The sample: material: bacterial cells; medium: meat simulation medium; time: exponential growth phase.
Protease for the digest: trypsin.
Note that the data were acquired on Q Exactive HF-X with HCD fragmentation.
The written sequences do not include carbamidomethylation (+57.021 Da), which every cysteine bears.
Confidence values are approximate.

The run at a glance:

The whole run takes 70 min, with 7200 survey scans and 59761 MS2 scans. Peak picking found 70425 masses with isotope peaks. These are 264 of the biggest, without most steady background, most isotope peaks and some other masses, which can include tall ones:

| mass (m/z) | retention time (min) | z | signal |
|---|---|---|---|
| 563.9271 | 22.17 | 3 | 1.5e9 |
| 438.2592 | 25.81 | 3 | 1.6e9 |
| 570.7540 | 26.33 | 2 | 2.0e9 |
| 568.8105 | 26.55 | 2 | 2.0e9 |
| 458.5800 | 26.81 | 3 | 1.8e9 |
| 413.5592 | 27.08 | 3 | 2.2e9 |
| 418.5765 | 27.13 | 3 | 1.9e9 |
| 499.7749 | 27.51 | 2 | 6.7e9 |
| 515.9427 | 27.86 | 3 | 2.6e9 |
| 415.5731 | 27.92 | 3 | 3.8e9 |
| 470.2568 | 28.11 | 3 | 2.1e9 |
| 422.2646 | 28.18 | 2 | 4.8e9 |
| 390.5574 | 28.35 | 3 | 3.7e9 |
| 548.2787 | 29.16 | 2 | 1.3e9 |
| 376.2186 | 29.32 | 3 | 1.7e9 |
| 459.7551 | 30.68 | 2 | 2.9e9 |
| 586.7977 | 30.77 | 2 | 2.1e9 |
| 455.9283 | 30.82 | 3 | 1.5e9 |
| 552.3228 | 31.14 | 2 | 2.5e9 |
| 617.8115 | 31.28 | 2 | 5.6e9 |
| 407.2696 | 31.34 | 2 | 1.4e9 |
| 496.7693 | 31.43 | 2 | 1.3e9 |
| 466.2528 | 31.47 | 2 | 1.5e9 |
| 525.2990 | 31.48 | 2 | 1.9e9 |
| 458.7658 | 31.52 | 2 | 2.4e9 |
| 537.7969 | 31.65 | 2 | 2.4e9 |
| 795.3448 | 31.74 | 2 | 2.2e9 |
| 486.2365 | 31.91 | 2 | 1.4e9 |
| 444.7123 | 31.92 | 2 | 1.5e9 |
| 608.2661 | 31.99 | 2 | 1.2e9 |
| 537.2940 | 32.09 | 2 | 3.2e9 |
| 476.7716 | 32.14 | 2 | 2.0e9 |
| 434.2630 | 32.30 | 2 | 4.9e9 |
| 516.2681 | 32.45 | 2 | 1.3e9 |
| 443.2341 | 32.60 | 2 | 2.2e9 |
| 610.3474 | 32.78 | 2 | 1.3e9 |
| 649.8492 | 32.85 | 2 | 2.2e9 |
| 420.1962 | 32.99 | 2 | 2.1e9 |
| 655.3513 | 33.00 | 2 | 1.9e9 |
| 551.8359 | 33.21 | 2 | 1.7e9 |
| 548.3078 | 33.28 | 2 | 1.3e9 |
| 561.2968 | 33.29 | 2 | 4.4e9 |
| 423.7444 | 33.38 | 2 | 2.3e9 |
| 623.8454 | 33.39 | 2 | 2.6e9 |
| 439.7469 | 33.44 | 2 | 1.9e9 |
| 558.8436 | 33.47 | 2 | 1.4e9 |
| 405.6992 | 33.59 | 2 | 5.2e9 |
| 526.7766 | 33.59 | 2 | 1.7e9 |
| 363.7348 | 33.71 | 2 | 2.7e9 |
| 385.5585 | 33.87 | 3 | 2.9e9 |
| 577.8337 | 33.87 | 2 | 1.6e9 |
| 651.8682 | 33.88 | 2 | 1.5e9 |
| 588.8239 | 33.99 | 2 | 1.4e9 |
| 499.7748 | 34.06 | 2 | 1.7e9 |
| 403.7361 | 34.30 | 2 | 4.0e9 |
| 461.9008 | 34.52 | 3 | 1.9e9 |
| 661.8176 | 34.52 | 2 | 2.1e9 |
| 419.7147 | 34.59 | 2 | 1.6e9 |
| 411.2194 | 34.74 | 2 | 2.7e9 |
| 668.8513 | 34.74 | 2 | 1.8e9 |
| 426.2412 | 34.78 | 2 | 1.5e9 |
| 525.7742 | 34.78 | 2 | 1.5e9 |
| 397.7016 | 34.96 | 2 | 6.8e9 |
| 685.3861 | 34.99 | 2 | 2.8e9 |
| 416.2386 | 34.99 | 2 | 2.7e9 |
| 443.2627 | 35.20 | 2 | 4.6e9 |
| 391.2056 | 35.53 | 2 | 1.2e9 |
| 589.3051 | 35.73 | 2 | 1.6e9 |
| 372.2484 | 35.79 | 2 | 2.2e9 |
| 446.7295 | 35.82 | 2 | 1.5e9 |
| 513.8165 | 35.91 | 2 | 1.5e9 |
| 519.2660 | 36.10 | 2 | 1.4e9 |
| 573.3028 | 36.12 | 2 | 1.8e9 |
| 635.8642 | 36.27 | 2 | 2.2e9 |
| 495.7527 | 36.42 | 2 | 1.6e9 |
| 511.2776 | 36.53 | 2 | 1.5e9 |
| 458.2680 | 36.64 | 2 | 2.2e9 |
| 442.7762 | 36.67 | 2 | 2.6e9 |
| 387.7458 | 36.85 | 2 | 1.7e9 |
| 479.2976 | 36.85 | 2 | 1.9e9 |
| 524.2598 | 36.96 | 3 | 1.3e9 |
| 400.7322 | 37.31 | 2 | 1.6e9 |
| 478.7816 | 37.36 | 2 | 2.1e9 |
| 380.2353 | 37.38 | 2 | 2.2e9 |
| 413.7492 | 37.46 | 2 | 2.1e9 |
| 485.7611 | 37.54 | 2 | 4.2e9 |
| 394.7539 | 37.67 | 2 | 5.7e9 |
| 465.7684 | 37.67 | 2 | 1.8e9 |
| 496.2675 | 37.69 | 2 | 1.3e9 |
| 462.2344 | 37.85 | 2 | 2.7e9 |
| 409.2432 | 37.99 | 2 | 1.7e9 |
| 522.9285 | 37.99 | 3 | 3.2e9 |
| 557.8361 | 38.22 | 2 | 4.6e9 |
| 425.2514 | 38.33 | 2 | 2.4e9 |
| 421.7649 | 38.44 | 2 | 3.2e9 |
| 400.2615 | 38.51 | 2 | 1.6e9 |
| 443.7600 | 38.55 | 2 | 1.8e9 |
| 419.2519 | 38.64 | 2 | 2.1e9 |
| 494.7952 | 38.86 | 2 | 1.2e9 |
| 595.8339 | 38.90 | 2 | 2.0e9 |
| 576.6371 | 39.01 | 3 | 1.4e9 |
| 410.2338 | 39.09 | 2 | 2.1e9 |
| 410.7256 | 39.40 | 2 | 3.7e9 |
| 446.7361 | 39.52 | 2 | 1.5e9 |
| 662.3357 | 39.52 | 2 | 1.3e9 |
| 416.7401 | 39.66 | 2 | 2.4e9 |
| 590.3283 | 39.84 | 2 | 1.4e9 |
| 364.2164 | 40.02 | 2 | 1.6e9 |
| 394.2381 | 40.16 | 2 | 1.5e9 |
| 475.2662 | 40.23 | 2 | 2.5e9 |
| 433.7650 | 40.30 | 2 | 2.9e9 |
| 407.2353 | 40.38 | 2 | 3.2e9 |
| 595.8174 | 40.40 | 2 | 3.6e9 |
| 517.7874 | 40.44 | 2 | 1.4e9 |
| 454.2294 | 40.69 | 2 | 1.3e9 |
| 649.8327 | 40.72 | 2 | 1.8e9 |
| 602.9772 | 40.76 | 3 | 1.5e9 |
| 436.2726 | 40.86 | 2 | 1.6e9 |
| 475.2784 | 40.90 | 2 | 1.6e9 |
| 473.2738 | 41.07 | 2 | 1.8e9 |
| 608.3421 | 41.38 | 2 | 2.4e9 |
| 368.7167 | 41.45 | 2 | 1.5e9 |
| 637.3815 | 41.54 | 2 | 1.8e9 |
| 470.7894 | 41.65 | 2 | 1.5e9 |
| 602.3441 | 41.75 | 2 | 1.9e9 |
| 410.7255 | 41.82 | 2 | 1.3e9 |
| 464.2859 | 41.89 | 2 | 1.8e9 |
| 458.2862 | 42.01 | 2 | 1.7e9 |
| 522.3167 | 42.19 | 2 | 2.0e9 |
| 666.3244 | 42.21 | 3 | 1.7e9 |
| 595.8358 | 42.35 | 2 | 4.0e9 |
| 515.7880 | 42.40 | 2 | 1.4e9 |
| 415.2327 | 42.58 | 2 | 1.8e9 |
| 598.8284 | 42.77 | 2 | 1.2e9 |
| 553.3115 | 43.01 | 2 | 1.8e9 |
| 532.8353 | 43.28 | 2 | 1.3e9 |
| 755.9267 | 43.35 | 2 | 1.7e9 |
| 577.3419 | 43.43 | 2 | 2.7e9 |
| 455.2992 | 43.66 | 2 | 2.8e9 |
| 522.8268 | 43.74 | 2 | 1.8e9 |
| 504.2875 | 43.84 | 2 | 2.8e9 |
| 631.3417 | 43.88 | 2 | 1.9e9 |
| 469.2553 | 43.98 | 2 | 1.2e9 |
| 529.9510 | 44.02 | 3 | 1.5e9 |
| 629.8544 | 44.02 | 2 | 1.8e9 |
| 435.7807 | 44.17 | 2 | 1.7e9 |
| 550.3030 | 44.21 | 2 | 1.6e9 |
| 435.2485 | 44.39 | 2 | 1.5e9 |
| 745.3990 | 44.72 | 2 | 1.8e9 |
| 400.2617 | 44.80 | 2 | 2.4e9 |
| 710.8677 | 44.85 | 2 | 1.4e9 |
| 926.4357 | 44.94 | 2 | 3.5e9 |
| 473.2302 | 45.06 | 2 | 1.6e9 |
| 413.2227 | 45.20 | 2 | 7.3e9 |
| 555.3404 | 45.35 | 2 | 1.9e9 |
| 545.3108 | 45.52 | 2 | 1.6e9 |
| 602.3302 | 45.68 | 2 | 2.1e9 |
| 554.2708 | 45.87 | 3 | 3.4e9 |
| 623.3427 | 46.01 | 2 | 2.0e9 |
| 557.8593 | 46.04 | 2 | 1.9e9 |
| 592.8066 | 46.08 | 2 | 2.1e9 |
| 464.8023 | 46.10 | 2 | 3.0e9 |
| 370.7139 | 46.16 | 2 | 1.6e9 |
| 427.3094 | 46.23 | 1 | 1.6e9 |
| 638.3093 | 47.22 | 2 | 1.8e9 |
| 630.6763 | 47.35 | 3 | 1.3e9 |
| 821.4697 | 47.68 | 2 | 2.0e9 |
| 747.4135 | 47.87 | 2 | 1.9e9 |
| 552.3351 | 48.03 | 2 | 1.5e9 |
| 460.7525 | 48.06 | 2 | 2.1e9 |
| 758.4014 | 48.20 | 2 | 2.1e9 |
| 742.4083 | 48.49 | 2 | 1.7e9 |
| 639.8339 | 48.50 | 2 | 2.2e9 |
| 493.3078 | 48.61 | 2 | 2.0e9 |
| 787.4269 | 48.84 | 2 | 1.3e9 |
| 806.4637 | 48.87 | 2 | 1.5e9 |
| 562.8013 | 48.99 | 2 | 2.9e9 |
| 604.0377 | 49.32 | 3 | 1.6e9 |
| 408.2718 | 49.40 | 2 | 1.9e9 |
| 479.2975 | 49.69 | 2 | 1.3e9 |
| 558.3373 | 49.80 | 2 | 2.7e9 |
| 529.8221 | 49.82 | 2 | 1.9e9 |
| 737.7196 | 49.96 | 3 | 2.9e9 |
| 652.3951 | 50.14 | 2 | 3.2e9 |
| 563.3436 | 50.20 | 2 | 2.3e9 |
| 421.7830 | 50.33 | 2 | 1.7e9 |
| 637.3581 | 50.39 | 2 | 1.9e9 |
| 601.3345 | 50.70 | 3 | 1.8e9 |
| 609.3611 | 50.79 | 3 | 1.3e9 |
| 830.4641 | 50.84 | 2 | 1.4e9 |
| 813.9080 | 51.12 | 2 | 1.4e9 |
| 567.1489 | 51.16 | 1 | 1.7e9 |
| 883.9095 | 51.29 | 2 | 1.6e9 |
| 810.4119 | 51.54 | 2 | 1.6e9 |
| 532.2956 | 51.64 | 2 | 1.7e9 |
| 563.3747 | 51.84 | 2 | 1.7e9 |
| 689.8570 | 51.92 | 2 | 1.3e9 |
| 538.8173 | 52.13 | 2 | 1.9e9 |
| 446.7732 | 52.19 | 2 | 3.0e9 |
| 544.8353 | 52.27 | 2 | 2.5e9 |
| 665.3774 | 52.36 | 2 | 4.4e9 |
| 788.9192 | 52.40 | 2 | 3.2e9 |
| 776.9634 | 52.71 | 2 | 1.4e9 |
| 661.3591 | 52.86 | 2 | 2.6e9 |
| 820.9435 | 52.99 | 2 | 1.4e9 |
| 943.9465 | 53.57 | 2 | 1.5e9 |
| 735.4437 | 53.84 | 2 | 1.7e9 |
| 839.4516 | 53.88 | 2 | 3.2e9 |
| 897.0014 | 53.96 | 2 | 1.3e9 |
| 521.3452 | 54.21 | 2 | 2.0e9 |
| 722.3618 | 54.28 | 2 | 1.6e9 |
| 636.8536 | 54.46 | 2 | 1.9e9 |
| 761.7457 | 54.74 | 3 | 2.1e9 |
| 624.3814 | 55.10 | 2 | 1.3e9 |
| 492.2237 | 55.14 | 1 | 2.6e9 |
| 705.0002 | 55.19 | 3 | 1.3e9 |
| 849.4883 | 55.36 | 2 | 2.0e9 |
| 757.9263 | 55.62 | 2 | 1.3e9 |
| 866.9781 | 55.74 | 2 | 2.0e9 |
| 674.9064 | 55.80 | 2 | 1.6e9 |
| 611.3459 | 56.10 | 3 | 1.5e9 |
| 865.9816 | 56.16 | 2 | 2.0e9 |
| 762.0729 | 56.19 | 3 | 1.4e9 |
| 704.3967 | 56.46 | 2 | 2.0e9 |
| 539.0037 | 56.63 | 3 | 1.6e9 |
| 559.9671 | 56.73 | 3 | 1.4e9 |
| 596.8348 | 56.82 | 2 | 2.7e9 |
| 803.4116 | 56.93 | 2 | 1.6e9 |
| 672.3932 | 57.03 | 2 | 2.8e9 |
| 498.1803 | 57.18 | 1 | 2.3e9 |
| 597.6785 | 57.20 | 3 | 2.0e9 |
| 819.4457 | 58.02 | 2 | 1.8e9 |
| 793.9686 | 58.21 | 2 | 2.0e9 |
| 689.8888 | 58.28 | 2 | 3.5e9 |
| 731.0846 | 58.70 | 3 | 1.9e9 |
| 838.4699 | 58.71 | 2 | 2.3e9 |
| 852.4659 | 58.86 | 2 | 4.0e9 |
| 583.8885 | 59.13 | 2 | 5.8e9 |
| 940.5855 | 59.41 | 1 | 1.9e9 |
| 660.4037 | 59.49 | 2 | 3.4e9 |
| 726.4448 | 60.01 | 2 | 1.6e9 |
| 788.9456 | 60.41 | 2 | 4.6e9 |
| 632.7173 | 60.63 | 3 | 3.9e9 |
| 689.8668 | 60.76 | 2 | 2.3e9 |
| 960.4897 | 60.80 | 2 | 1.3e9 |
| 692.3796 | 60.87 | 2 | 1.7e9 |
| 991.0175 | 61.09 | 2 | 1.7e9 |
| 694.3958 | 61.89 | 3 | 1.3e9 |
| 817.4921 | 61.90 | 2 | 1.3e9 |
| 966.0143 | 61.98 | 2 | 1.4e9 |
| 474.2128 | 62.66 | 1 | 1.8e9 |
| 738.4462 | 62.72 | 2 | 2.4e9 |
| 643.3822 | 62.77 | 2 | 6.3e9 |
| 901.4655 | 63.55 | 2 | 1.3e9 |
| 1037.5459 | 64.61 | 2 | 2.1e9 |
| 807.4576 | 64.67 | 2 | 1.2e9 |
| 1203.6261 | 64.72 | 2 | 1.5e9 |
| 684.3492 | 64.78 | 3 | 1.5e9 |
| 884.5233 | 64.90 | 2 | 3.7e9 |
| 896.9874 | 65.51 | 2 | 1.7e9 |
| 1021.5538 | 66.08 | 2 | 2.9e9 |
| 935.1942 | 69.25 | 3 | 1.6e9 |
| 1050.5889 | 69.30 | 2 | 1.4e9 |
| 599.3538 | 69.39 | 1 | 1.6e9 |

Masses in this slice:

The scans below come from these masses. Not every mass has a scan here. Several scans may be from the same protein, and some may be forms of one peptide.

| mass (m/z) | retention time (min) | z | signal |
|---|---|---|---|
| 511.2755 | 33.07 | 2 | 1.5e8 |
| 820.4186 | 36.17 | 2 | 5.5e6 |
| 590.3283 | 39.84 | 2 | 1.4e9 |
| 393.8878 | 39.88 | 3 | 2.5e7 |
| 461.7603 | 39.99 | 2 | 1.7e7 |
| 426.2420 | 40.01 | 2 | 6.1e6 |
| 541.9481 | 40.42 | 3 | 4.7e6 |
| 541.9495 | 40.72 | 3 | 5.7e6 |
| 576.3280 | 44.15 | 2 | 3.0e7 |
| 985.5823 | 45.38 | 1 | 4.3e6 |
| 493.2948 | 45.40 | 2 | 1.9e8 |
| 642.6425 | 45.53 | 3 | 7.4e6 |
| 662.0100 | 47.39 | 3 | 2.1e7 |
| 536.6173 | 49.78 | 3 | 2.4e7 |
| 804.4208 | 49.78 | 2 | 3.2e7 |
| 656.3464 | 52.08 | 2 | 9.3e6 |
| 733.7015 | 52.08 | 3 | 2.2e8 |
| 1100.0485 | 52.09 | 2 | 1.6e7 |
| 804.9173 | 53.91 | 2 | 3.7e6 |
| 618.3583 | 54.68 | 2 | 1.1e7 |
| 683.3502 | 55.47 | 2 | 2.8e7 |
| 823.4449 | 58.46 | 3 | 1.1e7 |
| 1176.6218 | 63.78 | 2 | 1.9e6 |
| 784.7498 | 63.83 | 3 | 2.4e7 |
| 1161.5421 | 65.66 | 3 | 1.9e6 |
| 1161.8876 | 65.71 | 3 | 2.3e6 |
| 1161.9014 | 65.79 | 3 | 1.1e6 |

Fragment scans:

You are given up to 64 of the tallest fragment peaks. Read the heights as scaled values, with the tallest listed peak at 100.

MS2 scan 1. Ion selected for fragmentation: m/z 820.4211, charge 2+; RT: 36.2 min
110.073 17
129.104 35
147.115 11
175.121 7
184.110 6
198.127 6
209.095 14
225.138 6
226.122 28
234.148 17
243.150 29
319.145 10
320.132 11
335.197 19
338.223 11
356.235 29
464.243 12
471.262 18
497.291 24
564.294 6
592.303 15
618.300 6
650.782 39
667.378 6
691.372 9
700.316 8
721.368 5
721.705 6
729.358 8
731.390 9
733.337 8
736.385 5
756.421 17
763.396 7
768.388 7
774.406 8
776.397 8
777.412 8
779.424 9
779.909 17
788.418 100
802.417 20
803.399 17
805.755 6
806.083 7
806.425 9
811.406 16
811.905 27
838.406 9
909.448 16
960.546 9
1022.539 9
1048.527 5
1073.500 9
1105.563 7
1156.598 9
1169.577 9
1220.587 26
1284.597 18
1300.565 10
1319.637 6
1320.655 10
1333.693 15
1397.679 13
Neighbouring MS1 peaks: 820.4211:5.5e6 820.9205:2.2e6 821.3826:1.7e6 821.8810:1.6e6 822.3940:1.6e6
Proposed peptides: {"NKLDM(+15.99)LAM(+15.99)VQETSK": 0.99}
Fragment ions: 129.104 (y1-H2O), 147.115 (y1), 225.138 (b2-H2O), 226.122 (b2-NH3), 234.148 (y2), 243.150 (b2), 335.197 (y3), 338.223 (b3-H2O), 356.235 (b3), 464.243 (y4), 471.262 (b4), 592.303 (y5), 618.300 (b5), 691.372 (y6), 731.390 (b6), 763.396 (y13^2+), 774.406 (y7-CH4SO), 788.418 (precursor-CH4SO^2+), 802.417 (b7), 811.406 (precursor-H2O^2+), 811.905 (precursor-NH3^2+), 838.406 (y7), 909.448 (y8), 1022.539 (y9), 1048.527 (b9), 1169.577 (y10), 1284.597 (y11), 1333.693 (y12-CH4SO), 1397.679 (y12)

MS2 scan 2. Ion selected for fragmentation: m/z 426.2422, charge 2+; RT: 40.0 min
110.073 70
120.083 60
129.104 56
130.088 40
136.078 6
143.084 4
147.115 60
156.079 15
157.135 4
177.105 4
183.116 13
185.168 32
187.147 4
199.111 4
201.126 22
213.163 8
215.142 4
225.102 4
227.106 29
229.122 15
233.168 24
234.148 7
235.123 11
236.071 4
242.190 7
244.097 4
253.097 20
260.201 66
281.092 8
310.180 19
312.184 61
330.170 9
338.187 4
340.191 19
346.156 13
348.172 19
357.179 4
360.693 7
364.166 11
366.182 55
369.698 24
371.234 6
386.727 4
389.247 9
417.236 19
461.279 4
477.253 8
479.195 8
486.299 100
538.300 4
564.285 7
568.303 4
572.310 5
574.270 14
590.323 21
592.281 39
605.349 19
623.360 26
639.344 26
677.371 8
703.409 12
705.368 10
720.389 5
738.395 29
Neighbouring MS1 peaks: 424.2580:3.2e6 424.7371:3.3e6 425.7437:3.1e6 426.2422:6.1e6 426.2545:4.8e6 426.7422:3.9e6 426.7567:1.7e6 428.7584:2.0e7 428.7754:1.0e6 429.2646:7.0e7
Proposed peptides: {"LDHPEIK": 0.99}
Fragment ions: 110.073 (imm H), 129.104 (y1-H2O), 130.088 (y1-NH3), 147.115 (y1), 199.111 (internal PE-CO), 201.126 (a2), 225.102 (internal DH-CO), 227.106 (internal PE), 229.122 (b2), 235.123 (internal HP), 242.190 (y2-H2O), 253.097 (internal DH), 260.201 (y2), 312.184 (y5^2+), 338.187 (a3), 340.191 (internal PEI), 346.156 (internal HPE-H2O), 348.172 (b3-H2O), 360.693 (y6-H2O^2+), 364.166 (internal HPE), 366.182 (b3), 369.698 (y6^2+), 371.234 (y3-H2O), 389.247 (y3), 417.236 (precursor-H2O^2+), 477.253 (internal HPEI), 479.195 (internal DHPE), 486.299 (y4), 564.285 (a5), 574.270 (b5-H2O), 592.281 (b5), 605.349 (y5-H2O), 623.360 (y5), 677.371 (a6), 705.368 (b6), 738.395 (y6)

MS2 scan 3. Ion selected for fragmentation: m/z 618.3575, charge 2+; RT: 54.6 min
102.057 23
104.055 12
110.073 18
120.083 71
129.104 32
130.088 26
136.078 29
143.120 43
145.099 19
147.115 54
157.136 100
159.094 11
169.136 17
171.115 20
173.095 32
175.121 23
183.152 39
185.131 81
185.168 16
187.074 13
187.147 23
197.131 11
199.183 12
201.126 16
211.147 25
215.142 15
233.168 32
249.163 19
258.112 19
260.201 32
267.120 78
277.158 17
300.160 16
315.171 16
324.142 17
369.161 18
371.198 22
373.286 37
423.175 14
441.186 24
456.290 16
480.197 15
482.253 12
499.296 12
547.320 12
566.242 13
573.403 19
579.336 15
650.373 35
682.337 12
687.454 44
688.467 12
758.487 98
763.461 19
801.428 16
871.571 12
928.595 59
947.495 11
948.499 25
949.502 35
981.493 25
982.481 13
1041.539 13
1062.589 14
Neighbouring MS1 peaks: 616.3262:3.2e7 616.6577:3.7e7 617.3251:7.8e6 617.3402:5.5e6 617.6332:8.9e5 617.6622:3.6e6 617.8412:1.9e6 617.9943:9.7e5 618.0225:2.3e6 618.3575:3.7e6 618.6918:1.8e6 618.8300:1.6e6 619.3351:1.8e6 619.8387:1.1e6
Proposed peptides: no reliable match

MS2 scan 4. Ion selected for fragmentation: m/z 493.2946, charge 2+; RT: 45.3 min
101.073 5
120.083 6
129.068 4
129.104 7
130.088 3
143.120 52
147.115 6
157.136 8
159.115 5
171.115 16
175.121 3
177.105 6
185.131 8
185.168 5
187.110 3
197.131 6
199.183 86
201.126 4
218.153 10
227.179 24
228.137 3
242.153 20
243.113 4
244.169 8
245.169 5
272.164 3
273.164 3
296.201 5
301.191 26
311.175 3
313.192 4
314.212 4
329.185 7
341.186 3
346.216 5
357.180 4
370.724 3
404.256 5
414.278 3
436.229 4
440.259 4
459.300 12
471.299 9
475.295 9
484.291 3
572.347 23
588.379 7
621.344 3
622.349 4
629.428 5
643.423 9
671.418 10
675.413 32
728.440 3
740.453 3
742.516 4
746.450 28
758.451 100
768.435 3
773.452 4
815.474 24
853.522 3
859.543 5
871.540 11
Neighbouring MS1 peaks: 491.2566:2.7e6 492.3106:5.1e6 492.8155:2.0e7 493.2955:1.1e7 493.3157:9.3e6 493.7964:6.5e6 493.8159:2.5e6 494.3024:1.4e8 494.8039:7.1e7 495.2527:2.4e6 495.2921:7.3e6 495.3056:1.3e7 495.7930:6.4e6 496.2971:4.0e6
Proposed peptides: {"GLGDAILQAK": 0.99}
Fragment ions: 101.073 (imm Q), 129.104 (y1-H2O), 130.088 (y1-NH3), 143.120 (a2), 147.115 (y1), 171.115 (b2), 201.126 (y2-NH3), 218.153 (y2), 228.137 (b3), 313.192 (internal LQA), 329.185 (y3-NH3), 346.216 (y3), 357.180 (internal LGDA), 370.724 (y7-H2O^2+), 459.300 (y4), 484.291 (precursor-H2O^2+), 643.423 (y6), 758.451 (y7), 768.435 (b8), 815.474 (y8)

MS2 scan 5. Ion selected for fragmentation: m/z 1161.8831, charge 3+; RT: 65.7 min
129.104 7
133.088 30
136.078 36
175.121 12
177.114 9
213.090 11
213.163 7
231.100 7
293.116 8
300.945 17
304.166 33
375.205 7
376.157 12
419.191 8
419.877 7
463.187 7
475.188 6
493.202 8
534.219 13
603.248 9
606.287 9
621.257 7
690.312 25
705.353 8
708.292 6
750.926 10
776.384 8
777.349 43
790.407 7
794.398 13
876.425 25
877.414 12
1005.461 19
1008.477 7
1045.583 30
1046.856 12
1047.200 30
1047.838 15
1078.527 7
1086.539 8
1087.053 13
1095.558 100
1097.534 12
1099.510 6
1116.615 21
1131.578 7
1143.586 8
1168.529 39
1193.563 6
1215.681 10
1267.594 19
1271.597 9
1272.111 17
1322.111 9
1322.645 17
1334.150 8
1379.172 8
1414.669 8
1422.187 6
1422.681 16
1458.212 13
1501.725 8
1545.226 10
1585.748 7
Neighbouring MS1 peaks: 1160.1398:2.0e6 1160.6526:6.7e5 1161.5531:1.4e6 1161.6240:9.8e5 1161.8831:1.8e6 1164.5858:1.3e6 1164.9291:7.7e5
Proposed peptides: {"ETYSSASLTGVELEKDWGN(+0.98)FVYEVSGVDDER picked at isotope +1": 0.85}
Fragment ions: 136.078 (imm Y), 175.121 (y1), 213.090 (b2-H2O), 231.100 (b2), 304.166 (y2), 376.157 (b3-H2O), 419.191 (y3), 463.187 (b4-H2O), 534.219 (y4), 621.257 (b6-H2O), 690.312 (y6), 708.292 (b7-H2O), 777.349 (y7), 876.425 (y8), 1005.461 (y9), 1008.477 (y17^2+), 1078.527 (b11-H2O), 1099.510 (b20-H2O^2+), 1168.529 (y10), 1267.594 (y11), 1272.111 (y22^2+), 1379.172 (y24^2+), 1414.669 (y12), 1422.681 (y25^2+), 1458.212 (y26^2+), 1501.725 (y27^2+), 1545.226 (y28^2+)

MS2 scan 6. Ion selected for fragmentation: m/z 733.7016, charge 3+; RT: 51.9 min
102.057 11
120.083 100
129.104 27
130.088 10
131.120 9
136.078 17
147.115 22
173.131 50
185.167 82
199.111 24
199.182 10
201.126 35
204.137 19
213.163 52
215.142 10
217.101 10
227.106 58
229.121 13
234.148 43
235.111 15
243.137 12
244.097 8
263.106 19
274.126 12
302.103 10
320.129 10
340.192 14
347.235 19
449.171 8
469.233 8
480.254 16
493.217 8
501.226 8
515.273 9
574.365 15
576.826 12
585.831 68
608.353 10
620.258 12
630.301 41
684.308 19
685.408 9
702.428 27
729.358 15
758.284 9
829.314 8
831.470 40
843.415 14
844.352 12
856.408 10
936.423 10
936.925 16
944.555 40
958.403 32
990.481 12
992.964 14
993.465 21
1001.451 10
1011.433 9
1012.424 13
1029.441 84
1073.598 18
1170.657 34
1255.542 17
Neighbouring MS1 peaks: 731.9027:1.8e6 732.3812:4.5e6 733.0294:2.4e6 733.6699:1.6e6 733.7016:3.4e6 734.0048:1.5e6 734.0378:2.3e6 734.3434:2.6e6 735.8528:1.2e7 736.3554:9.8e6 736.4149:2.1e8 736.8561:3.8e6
Proposed peptides: {"SIEDHFDNAPELEQNLLSK": 0.99}
Fragment ions: 102.057 (imm E), 120.083 (imm F), 129.104 (y1-H2O), 130.088 (y1-NH3), 147.115 (y1), 173.131 (a2), 199.111 (internal PE-CO), 201.126 (b2), 215.142 (internal IE-CO), 227.106 (internal PE), 234.148 (y2), 235.111 (internal FD-CO), 243.137 (internal IE), 263.106 (internal FD), 340.192 (internal PEL), 347.235 (y3), 469.233 (internal PELE), 574.365 (y5), 576.826 (y10-H2O^2+), 585.831 (y10^2+), 702.428 (y6), 831.470 (y7), 844.352 (b7), 944.555 (y8), 958.403 (b8), 1001.451 (a9), 1011.433 (b9-H2O), 1012.424 (b9-NH3), 1029.441 (b9), 1073.598 (y9), 1170.657 (y10), 1255.542 (b11)

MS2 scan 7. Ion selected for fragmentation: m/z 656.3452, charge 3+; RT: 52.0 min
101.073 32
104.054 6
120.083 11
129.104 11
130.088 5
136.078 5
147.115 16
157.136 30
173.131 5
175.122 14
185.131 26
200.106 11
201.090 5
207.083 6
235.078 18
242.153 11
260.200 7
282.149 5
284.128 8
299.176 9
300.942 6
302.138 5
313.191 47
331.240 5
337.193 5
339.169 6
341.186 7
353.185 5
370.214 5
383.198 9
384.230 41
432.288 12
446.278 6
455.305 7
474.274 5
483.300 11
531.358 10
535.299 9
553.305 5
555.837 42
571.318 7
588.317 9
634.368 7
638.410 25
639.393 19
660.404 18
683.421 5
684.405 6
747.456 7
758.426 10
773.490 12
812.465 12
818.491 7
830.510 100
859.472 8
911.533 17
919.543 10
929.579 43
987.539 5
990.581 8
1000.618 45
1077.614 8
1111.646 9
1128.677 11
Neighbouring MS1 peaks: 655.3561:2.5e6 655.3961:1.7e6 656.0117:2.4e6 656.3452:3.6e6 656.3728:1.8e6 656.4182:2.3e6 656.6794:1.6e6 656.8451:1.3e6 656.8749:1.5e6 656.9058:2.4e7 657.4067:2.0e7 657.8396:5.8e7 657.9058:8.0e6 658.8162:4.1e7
Proposed peptides: {"FKADLIMCGATGLNAVER picked at isotope +1": 0.85}
Fragment ions: 104.054 (imm M), 120.083 (imm F), 175.122 (y1), 474.274 (y4), 588.317 (y5), 758.426 (y7), 859.472 (y8), 987.539 (y10)

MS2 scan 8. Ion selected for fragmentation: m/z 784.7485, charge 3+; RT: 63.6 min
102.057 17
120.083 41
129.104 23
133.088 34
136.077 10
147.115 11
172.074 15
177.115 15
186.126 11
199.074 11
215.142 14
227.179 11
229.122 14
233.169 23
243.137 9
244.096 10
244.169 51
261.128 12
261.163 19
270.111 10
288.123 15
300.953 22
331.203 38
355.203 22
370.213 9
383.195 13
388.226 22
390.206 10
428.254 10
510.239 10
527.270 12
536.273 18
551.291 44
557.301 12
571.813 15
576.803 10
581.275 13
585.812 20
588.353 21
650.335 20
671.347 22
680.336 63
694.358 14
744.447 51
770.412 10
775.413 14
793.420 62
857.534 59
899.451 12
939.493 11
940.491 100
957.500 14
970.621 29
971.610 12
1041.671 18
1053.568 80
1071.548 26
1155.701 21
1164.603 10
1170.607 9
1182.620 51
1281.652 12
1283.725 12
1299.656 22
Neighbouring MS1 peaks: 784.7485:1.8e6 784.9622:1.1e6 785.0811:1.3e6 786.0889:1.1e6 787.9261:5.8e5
Proposed peptides: {"ESAIKEGLENVEIFIEYGSPK": 0.99}
Fragment ions: 102.057 (a1), 120.083 (imm F), 129.104 (y1-H2O), 136.077 (imm Y), 147.115 (y1), 199.074 (b2-H2O), 215.142 (internal LE-CO), 229.122 (internal VE), 233.169 (internal IF-CO), 243.137 (internal LE), 244.096 (internal EN), 244.169 (y2), 261.163 (internal IF), 270.111 (b3-H2O), 288.123 (b3), 331.203 (y3), 370.213 (y4-H2O), 383.195 (b4-H2O), 388.226 (y4), 390.206 (internal EIF), 428.254 (internal IKEG), 527.270 (b10-H2O^2+), 536.273 (b10^2+), 551.291 (y5), 576.803 (b11-H2O^2+), 585.812 (b11^2+), 650.335 (b12^2+), 680.336 (y6), 775.413 (y7-H2O), 793.420 (y7), 939.493 (b9-H2O), 940.491 (y8), 957.500 (b9), 1053.568 (y9), 1071.548 (b10), 1164.603 (y10-H2O), 1170.607 (b11), 1182.620 (y10), 1281.652 (b12-H2O), 1299.656 (b12)

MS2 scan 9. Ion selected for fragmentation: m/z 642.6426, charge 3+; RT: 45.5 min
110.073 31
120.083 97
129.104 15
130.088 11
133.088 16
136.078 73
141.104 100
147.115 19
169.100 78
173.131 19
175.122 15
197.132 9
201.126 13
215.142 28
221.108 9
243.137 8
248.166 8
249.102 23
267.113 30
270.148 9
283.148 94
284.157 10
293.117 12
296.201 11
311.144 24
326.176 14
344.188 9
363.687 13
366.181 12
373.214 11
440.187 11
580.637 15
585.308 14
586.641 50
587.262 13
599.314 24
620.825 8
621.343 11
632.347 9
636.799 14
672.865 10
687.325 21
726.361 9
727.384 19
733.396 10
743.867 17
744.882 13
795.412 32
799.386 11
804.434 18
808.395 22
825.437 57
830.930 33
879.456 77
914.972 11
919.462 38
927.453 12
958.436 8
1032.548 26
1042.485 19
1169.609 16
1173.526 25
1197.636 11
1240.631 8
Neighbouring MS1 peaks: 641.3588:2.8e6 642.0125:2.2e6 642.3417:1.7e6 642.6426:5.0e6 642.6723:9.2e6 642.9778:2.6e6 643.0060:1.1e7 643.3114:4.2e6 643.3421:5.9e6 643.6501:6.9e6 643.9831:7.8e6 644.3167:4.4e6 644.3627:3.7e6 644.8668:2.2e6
Proposed peptides: {"FYEITVMDGDKESTYK": 0.99}
Fragment ions: 120.083 (imm F), 129.104 (y1-H2O), 130.088 (y1-NH3), 136.078 (imm Y), 147.115 (y1), 283.148 (a2), 311.144 (b2), 326.176 (internal EIT-H2O), 344.188 (internal EIT), 440.187 (b3), 587.262 (y10^2+), 636.799 (y11^2+), 687.325 (y12^2+), 743.867 (y13^2+), 799.386 (y14-H2O^2+), 808.395 (y14^2+), 927.453 (y8), 1042.485 (y9), 1173.526 (y10)
Likely also present: EHVTIFPATHFVTAPEK (3+, m/z 642.01): 267.113 (b2), 366.181 (b3), 373.214 (y3), 727.384 (b6), 1197.636 (y11)

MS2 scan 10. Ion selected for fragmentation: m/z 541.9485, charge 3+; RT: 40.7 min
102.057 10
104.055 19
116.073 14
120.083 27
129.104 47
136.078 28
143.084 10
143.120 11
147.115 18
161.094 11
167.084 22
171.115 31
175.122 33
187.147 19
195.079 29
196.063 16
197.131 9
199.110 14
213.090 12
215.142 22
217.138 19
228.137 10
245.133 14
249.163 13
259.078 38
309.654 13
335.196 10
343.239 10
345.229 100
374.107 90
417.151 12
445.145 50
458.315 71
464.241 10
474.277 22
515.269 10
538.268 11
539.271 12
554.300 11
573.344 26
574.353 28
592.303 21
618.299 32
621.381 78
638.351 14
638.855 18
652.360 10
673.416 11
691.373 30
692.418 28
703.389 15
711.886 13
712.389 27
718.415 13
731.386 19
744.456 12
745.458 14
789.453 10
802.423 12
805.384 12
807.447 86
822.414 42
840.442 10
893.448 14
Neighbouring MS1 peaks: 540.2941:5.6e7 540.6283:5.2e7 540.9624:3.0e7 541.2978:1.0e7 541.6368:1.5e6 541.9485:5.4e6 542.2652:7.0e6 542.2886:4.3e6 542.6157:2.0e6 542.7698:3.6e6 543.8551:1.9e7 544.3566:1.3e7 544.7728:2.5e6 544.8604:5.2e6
Relative to scan 1, the neutral mass is about 16.00 Da lighter. The peaks in common include scan 1's b5, b6, b7, y1, y3, y4, y5 and y6. Moved by the same mass: that scan's y7 to 822.414, y8 to 893.448.
Proposed peptides: {"NKLDM(+15.99)LAMVQETSK": 0.98}
Fragment ions: 102.057 (imm E), 104.055 (imm M), 129.104 (y1-H2O), 147.115 (y1), 309.654 (b5^2+), 335.196 (y3), 464.241 (y4), 554.300 (b5-CH4SO), 592.303 (y5), 618.299 (b5), 691.373 (y6), 703.389 (a6), 731.386 (b6), 802.423 (b7), 805.384 (y7-NH3), 822.414 (y7), 893.448 (y8)
Likely also present: EM(+15.99)DAYIGLR (2+, m/z 542.27): 175.122 (y1), 345.229 (y3), 458.315 (y4), 621.381 (y5), 692.418 (y6), 807.447 (y7)

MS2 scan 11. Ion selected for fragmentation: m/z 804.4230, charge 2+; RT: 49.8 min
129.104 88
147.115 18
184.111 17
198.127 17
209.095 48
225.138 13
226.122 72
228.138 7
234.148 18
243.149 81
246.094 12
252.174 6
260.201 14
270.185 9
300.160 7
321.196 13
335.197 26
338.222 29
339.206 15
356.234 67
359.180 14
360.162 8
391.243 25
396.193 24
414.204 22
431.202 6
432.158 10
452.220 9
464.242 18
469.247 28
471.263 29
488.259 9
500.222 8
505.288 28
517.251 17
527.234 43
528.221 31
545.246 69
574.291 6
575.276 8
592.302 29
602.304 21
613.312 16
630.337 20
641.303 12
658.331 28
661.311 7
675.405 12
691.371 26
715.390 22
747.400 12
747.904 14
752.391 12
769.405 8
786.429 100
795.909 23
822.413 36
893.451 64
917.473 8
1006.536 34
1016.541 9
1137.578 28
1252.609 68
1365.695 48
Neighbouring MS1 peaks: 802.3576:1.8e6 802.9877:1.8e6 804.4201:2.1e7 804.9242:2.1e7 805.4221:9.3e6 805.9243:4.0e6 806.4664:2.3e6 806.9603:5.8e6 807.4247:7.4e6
Against scan 10, the neutral mass is about 15.99 Da lighter. Recurring here: scan 10's y1, y3, y4, y5, y6, y7 and y8. Moved by the same mass: scan 10's b5 to 602.304, b6 to 715.390, b7 to 786.429.
Proposed peptides: {"NKLDMLAMVQETSK": 0.99}
Fragment ions: 129.104 (y1-H2O), 147.115 (y1), 225.138 (b2-H2O), 226.122 (b2-NH3), 228.138 (internal VQ), 234.148 (y2), 243.149 (b2), 335.197 (y3), 338.222 (b3-H2O), 339.206 (b3-NH3), 356.234 (b3), 359.180 (internal MVQ), 360.162 (internal LDM), 431.202 (internal DMLA), 464.242 (y4), 471.263 (b4), 488.259 (internal KLDM), 574.291 (y5-H2O), 575.276 (y5-NH3), 592.302 (y5), 602.304 (b5), 691.371 (y6), 715.390 (b6), 747.400 (y13^2+), 747.904 (y13^2+ isotope), 769.405 (b7-NH3), 786.429 (b7), 795.909 (precursor-NH3^2+), 822.413 (y7), 893.451 (y8), 917.473 (b8), 1006.536 (y9), 1016.541 (b9), 1137.578 (y10), 1252.609 (y11), 1365.695 (y12)

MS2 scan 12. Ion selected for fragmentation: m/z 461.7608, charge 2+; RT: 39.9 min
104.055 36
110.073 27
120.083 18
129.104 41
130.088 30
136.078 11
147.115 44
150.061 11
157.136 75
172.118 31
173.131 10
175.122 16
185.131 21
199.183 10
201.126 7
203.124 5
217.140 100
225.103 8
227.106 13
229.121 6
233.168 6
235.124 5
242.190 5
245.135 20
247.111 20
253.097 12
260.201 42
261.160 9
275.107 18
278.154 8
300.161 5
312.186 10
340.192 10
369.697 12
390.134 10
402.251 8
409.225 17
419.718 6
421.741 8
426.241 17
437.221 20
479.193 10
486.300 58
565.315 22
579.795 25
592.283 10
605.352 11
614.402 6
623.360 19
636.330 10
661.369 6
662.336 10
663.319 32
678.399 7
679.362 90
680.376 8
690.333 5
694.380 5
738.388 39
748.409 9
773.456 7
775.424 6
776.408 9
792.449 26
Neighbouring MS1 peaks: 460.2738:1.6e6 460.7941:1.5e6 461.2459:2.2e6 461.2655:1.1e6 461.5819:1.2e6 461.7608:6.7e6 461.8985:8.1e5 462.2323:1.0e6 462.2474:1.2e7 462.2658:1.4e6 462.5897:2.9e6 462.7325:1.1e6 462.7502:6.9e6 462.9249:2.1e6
Against scan 2, this peptide measures about 71.04 Da heavier. The two peak together, so the shorter may have broken off the longer in the ion source. Shared peaks include scan 2's y1, y2, y4, y5, y5^2+, y6 and y6^2+. Moved by the same mass: that scan's b2 to 300.161 (b3 here), b3 to 437.221 (b4 here), b5 to 663.319 (b6 here), b6 to 776.408 (b7 here).
Proposed peptides: {"ALDHPEIK": 0.99}
Fragment ions: 110.073 (imm H), 129.104 (y1-H2O), 130.088 (y1-NH3), 147.115 (y1), 157.136 (a2), 185.131 (b2), 242.190 (y2-H2O), 260.201 (y2), 300.161 (b3), 312.186 (y5^2+), 340.192 (internal PEI), 369.697 (y6^2+), 409.225 (a4), 426.241 (y7^2+), 437.221 (b4), 479.193 (internal DHPE), 486.300 (y4), 605.352 (y5-H2O), 623.360 (y5), 663.319 (b6), 738.388 (y6), 748.409 (a7), 776.408 (b7)

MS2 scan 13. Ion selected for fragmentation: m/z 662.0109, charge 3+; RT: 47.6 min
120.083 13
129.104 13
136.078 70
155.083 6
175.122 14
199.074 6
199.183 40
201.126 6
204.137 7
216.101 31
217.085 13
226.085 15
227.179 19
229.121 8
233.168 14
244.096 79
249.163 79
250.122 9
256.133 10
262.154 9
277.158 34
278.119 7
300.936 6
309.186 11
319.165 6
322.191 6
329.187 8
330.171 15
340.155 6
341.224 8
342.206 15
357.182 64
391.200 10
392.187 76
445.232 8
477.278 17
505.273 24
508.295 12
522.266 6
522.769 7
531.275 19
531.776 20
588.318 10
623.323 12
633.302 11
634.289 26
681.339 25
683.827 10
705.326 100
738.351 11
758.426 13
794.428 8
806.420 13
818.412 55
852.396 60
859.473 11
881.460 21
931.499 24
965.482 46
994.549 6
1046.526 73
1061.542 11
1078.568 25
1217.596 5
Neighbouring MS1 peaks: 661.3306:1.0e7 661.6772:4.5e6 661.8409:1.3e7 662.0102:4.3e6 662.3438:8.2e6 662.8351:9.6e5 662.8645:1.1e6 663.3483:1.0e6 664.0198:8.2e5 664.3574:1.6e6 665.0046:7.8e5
Proposed peptides: {"FKADLIM(+15.99)CGATGLNAVER picked at isotope +2": 0.40}
Fragment ions: 120.083 (imm F), 175.122 (y1), 229.121 (y4-NH3^2+), 588.318 (y5), 758.426 (y7), 818.412 (b7-NH3), 859.473 (y8), 1217.596 (b12-CH4SO)

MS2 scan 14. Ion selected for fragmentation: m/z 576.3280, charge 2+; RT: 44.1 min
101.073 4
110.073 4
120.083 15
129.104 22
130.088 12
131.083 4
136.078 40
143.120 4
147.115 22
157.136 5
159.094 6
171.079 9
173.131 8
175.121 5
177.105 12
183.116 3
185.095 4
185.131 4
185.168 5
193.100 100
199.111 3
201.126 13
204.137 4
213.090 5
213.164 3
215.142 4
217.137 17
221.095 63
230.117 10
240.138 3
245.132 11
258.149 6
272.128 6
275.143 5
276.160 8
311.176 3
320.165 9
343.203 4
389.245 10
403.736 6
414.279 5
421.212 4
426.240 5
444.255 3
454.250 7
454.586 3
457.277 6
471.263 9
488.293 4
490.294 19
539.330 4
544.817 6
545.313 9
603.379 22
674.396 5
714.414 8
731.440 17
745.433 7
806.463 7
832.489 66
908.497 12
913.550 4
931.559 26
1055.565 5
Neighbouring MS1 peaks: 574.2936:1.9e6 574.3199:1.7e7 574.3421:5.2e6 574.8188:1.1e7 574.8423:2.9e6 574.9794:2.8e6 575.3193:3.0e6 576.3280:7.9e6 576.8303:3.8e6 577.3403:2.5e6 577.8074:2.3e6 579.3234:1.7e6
Proposed peptides: {"GYVTQLTLEK": 0.99}
Fragment ions: 101.073 (imm Q), 129.104 (y1-H2O), 130.088 (y1-NH3), 136.078 (imm Y), 147.115 (y1), 173.131 (internal VT-CO), 183.116 (internal VT-H2O), 193.100 (a2), 201.126 (internal VT), 215.142 (internal LT), 221.095 (b2), 230.117 (internal TQ), 258.149 (y2-H2O), 276.160 (y2), 320.165 (b3), 343.203 (internal TQL), 389.245 (y3), 421.212 (b4), 444.255 (internal TQLT), 457.277 (y8-H2O^2+), 490.294 (y4), 603.379 (y5), 714.414 (y6-NH3), 731.440 (y6), 832.489 (y7), 913.550 (y8-H2O), 931.559 (y8)

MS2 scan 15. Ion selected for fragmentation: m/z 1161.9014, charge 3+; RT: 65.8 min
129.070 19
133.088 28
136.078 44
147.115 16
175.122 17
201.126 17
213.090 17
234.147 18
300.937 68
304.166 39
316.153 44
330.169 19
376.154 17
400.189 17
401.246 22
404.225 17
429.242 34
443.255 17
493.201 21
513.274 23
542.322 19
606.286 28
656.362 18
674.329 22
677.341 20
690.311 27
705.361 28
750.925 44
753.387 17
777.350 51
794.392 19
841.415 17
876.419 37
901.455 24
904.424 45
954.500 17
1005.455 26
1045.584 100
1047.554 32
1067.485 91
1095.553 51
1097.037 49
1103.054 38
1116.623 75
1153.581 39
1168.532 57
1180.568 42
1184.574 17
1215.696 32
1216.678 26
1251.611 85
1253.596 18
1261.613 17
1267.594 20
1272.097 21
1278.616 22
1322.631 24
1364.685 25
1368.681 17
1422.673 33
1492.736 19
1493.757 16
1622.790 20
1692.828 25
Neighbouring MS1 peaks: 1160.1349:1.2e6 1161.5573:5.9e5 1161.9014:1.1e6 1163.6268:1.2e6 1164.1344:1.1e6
Proposed peptides: {"ETYSSASLTGVELEKDWGN(+0.98)FVYEVSGVDDER picked at isotope +1": 0.85}
Fragment ions: 136.078 (imm Y), 175.122 (y1), 213.090 (b2-H2O), 304.166 (y2), 316.153 (internal EVS), 376.154 (b3-H2O), 690.311 (y6), 777.350 (y7), 876.419 (y8), 1005.455 (y9), 1168.532 (y10), 1267.594 (y11), 1272.097 (y22^2+), 1322.631 (y23^2+), 1422.673 (y25^2+), 1492.736 (y27-H2O^2+), 1692.828 (b16-H2O)

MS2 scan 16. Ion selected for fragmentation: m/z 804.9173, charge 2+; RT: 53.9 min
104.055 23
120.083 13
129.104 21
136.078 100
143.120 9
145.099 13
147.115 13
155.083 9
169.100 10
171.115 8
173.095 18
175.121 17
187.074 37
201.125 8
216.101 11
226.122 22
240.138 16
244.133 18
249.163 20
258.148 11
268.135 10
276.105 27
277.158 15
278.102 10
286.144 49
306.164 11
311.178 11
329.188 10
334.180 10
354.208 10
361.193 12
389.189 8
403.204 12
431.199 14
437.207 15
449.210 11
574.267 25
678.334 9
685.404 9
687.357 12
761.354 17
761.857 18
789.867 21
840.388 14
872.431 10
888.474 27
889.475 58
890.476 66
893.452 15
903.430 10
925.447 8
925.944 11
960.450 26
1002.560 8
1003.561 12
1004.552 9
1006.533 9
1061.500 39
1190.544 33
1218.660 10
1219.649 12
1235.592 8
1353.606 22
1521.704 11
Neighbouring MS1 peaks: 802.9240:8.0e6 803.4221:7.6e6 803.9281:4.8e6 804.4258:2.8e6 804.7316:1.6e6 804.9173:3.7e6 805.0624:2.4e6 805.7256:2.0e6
Proposed peptides: {"N(+0.98)KLDMLAMVQETSK": 0.30}
Fragment ions: 104.055 (imm M), 147.115 (y1), 226.122 (b2-H2O), 244.133 (b2), 893.452 (y8), 1006.533 (y9)

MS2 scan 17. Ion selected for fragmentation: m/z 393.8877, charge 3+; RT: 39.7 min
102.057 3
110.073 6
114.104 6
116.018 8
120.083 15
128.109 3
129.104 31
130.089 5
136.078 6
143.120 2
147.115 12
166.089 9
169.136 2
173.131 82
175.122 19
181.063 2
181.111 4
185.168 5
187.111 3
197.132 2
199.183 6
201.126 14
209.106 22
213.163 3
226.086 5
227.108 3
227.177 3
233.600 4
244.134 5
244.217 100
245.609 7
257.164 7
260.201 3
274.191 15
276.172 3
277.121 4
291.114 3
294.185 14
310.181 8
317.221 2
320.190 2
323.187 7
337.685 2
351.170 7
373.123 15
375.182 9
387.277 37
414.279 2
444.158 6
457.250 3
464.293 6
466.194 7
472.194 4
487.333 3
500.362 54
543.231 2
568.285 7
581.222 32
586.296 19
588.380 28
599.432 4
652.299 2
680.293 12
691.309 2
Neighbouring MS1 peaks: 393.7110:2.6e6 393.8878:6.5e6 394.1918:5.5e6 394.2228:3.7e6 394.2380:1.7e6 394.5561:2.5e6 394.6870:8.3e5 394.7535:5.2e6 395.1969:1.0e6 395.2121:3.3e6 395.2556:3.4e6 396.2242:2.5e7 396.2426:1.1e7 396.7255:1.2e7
Proposed peptides: {"HAPCDVLIVR": 0.99}
Fragment ions: 110.073 (imm H), 175.122 (y1), 181.111 (a2), 209.106 (b2), 233.600 (b4^2+), 257.164 (y2-NH3), 274.191 (y2), 291.114 (b5^2+), 373.123 (internal PCD), 387.277 (y3), 444.158 (internal APCD), 466.194 (b4), 472.194 (internal PCDV), 500.362 (y4), 581.222 (b5), 599.432 (y5), 652.299 (a6), 680.293 (b6)

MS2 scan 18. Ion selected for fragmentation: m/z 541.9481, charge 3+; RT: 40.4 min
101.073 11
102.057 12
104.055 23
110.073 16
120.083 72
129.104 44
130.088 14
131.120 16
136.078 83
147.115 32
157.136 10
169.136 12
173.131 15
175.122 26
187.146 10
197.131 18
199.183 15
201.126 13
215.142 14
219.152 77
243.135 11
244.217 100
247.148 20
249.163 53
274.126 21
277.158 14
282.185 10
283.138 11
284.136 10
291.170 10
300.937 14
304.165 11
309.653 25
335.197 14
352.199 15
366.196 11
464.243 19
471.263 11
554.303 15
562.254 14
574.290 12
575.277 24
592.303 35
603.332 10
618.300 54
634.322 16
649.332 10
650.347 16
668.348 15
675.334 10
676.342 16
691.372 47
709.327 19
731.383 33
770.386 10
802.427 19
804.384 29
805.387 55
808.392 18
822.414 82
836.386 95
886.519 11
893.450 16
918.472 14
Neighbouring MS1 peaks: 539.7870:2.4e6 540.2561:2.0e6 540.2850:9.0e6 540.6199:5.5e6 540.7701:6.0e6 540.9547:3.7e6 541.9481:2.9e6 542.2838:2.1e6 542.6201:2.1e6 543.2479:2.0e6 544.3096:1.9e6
Same precursor as scan 10 and at about the same time. Recurring here: scan 10's b7, y1, y3, y4, y5, y6, y7 and y8.
Proposed peptides: {"NKLDM(+15.99)LAMVQETSK": 0.99}
Fragment ions: 101.073 (imm Q), 102.057 (imm E), 104.055 (imm M), 129.104 (y1-H2O), 130.088 (y1-NH3), 147.115 (y1), 309.653 (b5^2+), 335.197 (y3), 366.196 (b6^2+), 464.243 (y4), 471.263 (b4), 554.303 (b5-CH4SO), 574.290 (y5-H2O), 575.277 (y5-NH3), 592.303 (y5), 618.300 (b5), 691.372 (y6), 731.383 (b6), 802.427 (b7), 805.387 (y7-NH3), 822.414 (y7), 893.450 (y8)

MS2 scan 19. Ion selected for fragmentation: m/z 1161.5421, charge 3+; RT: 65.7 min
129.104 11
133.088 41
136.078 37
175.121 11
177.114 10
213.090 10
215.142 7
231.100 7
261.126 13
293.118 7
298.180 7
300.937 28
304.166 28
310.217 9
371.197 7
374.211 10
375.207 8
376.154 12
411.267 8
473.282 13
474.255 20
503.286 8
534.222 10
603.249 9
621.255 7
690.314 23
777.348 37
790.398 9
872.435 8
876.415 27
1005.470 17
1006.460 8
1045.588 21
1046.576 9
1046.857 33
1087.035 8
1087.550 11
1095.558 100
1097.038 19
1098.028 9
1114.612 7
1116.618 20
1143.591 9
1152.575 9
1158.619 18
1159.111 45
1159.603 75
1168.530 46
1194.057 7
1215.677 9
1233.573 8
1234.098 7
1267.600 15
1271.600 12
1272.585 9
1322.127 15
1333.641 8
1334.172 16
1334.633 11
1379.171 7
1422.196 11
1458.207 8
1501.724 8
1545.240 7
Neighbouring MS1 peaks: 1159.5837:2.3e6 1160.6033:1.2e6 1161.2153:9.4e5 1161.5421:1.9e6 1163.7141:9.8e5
Proposed peptides: {"ETYSSASLTGVELEKDWGN(+0.98)FVYEVSGVDDER": 0.45}
Fragment ions: 136.078 (imm Y), 175.121 (y1), 213.090 (b2-H2O), 231.100 (b2), 304.166 (y2), 376.154 (b3-H2O), 534.222 (y4), 621.255 (b6-H2O), 690.314 (y6), 777.348 (y7), 876.415 (y8), 1005.470 (y9), 1168.530 (y10), 1194.057 (y20^2+), 1267.600 (y11), 1379.171 (y24^2+), 1458.207 (y26^2+), 1501.724 (y27^2+), 1545.240 (y28^2+)

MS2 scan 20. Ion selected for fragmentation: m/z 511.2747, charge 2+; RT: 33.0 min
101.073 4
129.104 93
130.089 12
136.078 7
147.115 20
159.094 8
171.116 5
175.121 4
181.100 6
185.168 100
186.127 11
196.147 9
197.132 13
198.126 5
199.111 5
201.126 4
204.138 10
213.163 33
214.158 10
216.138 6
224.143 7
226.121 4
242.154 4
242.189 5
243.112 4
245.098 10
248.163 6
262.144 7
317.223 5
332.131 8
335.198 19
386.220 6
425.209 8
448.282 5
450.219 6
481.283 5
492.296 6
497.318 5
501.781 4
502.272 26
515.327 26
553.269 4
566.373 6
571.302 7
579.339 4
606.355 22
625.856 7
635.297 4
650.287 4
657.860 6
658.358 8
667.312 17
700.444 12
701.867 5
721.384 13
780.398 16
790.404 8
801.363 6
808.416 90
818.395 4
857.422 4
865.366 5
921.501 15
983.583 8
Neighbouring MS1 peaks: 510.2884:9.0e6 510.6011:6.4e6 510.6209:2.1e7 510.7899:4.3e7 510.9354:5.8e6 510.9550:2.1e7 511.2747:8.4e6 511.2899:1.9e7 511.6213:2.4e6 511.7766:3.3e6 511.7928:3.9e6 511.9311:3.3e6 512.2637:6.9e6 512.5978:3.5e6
Proposed peptides: {"QLINQYDK": 0.99}
Fragment ions: 101.073 (a1), 129.104 (y1-H2O), 130.089 (y1-NH3), 136.078 (imm Y), 147.115 (y1), 214.158 (a2), 224.143 (b2-H2O), 242.154 (b2), 262.144 (y2), 425.209 (y3), 502.272 (precursor-H2O^2+), 553.269 (y4), 579.339 (b5-H2O), 650.287 (y5-NH3), 667.312 (y5), 780.398 (y6), 857.422 (b7-H2O)
Likely also present: KSPM(+15.99)SPWGKPTLGK (3+, m/z 510.61): 204.138 (y2), 216.138 (b2), 317.223 (y3), 515.327 (y5), 700.444 (y7), 983.583 (y9)

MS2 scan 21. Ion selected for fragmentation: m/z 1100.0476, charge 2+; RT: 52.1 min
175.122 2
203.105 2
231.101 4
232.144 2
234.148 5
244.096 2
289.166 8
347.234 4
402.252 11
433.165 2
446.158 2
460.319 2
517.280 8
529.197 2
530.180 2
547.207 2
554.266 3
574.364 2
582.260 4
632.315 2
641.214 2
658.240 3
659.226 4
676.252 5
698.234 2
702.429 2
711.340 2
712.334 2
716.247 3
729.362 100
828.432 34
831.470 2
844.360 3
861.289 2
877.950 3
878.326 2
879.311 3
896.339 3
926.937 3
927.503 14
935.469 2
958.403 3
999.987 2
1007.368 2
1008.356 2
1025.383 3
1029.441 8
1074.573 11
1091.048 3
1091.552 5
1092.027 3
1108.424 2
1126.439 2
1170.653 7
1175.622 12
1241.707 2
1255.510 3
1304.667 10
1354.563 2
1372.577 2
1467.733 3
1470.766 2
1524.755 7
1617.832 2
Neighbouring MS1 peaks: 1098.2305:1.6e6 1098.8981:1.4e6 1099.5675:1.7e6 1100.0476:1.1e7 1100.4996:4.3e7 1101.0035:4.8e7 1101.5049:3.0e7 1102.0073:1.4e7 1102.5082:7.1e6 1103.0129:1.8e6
Same neutral mass as scan 6, at another charge and at about the same time. The peaks in common include scan 6's b8, b9, y2, y3, y5, y6, y7 and y10.
Proposed peptides: {"SIEDHFDNAPELEQNLLSK": 0.99}
Fragment ions: 234.148 (y2), 347.234 (y3), 460.319 (y4), 554.266 (a5), 574.364 (y5), 582.260 (b5), 702.429 (y6), 831.470 (y7), 844.360 (b7), 877.950 (y15^2+), 926.937 (b16^2+), 935.469 (y16^2+), 958.403 (b8), 999.987 (y17^2+), 1029.441 (b9), 1091.048 (precursor-H2O^2+), 1091.552 (precursor-H2O^2+ isotope), 1170.653 (y10), 1470.766 (y13), 1617.832 (y14)

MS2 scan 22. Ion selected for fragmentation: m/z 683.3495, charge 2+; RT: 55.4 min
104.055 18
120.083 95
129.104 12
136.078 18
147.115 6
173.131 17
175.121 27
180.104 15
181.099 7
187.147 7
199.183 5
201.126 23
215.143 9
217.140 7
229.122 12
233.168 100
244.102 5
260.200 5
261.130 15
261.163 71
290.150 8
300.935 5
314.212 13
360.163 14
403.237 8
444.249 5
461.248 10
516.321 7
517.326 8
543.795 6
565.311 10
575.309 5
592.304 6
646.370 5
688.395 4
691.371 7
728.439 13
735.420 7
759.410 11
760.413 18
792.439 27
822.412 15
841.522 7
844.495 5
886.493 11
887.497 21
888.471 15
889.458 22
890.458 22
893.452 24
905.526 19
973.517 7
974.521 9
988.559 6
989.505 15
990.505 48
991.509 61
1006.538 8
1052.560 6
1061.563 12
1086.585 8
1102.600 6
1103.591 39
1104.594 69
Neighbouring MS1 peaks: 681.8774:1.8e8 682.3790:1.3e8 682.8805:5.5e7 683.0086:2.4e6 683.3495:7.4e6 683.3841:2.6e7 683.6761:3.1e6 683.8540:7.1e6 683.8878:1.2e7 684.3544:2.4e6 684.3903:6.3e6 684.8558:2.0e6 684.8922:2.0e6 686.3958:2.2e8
Relative to scan 11, the neutral mass is about 242.15 Da lighter. Recurring here: scan 11's y1, y5, y6, y7, y8 and y9. Moved by the same mass: that scan's b4 to 229.122 (b2 here), b5 to 360.163 (b3 here).
Proposed peptides: {"LDMLAMVQETSK": 0.90}
Fragment ions: 104.055 (imm M), 129.104 (y1-H2O), 147.115 (y1), 201.126 (a2), 229.122 (b2), 360.163 (b3), 592.304 (y5), 691.371 (y6), 822.412 (y7), 893.452 (y8), 989.505 (y9-NH3), 1006.538 (y9)
Likely also present: SILM(+15.99)LGGIGTM(+15.99)LK (2+, m/z 683.39): 260.200 (y2), 314.212 (b3), 461.248 (b4), 565.311 (y5), 735.420 (y7), 792.439 (y8), 905.526 (y9), 1052.560 (y10)

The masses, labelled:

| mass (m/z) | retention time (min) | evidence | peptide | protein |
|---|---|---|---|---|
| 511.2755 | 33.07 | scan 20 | QLINQYDK | galU |
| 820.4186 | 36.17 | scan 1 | NKLDM(+15.99)LAM(+15.99)VQETSK | galU |
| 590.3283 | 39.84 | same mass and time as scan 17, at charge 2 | HAPCDVLIVR | Universal stress protein (A0A1D2JZV5) |
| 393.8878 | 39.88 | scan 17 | HAPCDVLIVR | Universal stress protein (A0A1D2JZV5) |
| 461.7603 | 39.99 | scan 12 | ALDHPEIK | galU |
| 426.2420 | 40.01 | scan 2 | LDHPEIK | galU |
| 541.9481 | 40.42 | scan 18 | NKLDM(+15.99)LAMVQETSK | galU |
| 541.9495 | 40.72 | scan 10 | NKLDM(+15.99)LAMVQETSK | galU |
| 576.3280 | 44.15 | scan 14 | GYVTQLTLEK | PepSY domain-containing protein (A0A1D2KME8) |
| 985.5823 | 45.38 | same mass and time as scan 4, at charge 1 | GLGDAILQAK | galU |
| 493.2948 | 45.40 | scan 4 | GLGDAILQAK | galU |
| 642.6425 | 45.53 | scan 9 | FYEITVMDGDKESTYK | PepSY domain-containing protein (A0A1D2KME8) |
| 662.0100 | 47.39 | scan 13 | FKADLIM(+15.99)CGATGLNAVER picked at isotope +2 (only a guess) | Universal stress protein (A0A1D2JZV5), if the peptide is right |
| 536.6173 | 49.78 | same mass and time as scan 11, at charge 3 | NKLDMLAMVQETSK | galU |
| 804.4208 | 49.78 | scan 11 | NKLDMLAMVQETSK | galU |
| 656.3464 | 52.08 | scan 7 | FKADLIMCGATGLNAVER picked at isotope +1 | Universal stress protein (A0A1D2JZV5) |
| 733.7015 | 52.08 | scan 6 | SIEDHFDNAPELEQNLLSK | galU |
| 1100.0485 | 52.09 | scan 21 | SIEDHFDNAPELEQNLLSK | galU |
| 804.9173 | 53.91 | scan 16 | N(+0.98)KLDMLAMVQETSK (only a guess) | galU, if the peptide is right |
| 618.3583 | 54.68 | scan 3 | no label | - |
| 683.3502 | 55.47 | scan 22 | LDMLAMVQETSK | galU |
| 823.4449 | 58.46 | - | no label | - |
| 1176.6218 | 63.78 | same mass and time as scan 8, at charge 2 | ESAIKEGLENVEIFIEYGSPK | Universal stress protein (A0A1D2JZV5) |
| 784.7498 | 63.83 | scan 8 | ESAIKEGLENVEIFIEYGSPK | Universal stress protein (A0A1D2JZV5) |
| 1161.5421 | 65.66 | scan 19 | ETYSSASLTGVELEKDWGN(+0.98)FVYEVSGVDDER (only a guess) | PepSY domain-containing protein (A0A1D2KME8), if the peptide is right |
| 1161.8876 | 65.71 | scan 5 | ETYSSASLTGVELEKDWGN(+0.98)FVYEVSGVDDER picked at isotope +1 | PepSY domain-containing protein (A0A1D2KME8) |
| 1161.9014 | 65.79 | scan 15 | ETYSSASLTGVELEKDWGN(+0.98)FVYEVSGVDDER picked at isotope +1 | PepSY domain-containing protein (A0A1D2KME8) |

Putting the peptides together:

- Scans 1, 2, 4, 6, 10, 11, 12, 18, 20, 21 and 22: 7 peptides of UTP--glucose-1-phosphate uridylyltransferase (galU, A0A1D2LPG8). These scans cover residues 62-94, 107-116, 142-149 and 268-275 of its 291 residues. Scan 16 may belong here too.
- Scans 5, 9, 14 and 15: 3 peptides of PepSY domain-containing protein (CNY62_04515, A0A1D2KME8). These scans cover residues 66-96, 154-163 and 169-184 of its 198 residues. Scan 19 may belong here too.
- Scans 7, 8 and 17: 3 peptides of Universal stress protein (BTBSAS_10282, A0A1D2JZV5). These scans cover residues 74-94, 105-122 and 135-144 of its 153 residues. Scan 13 may belong here too.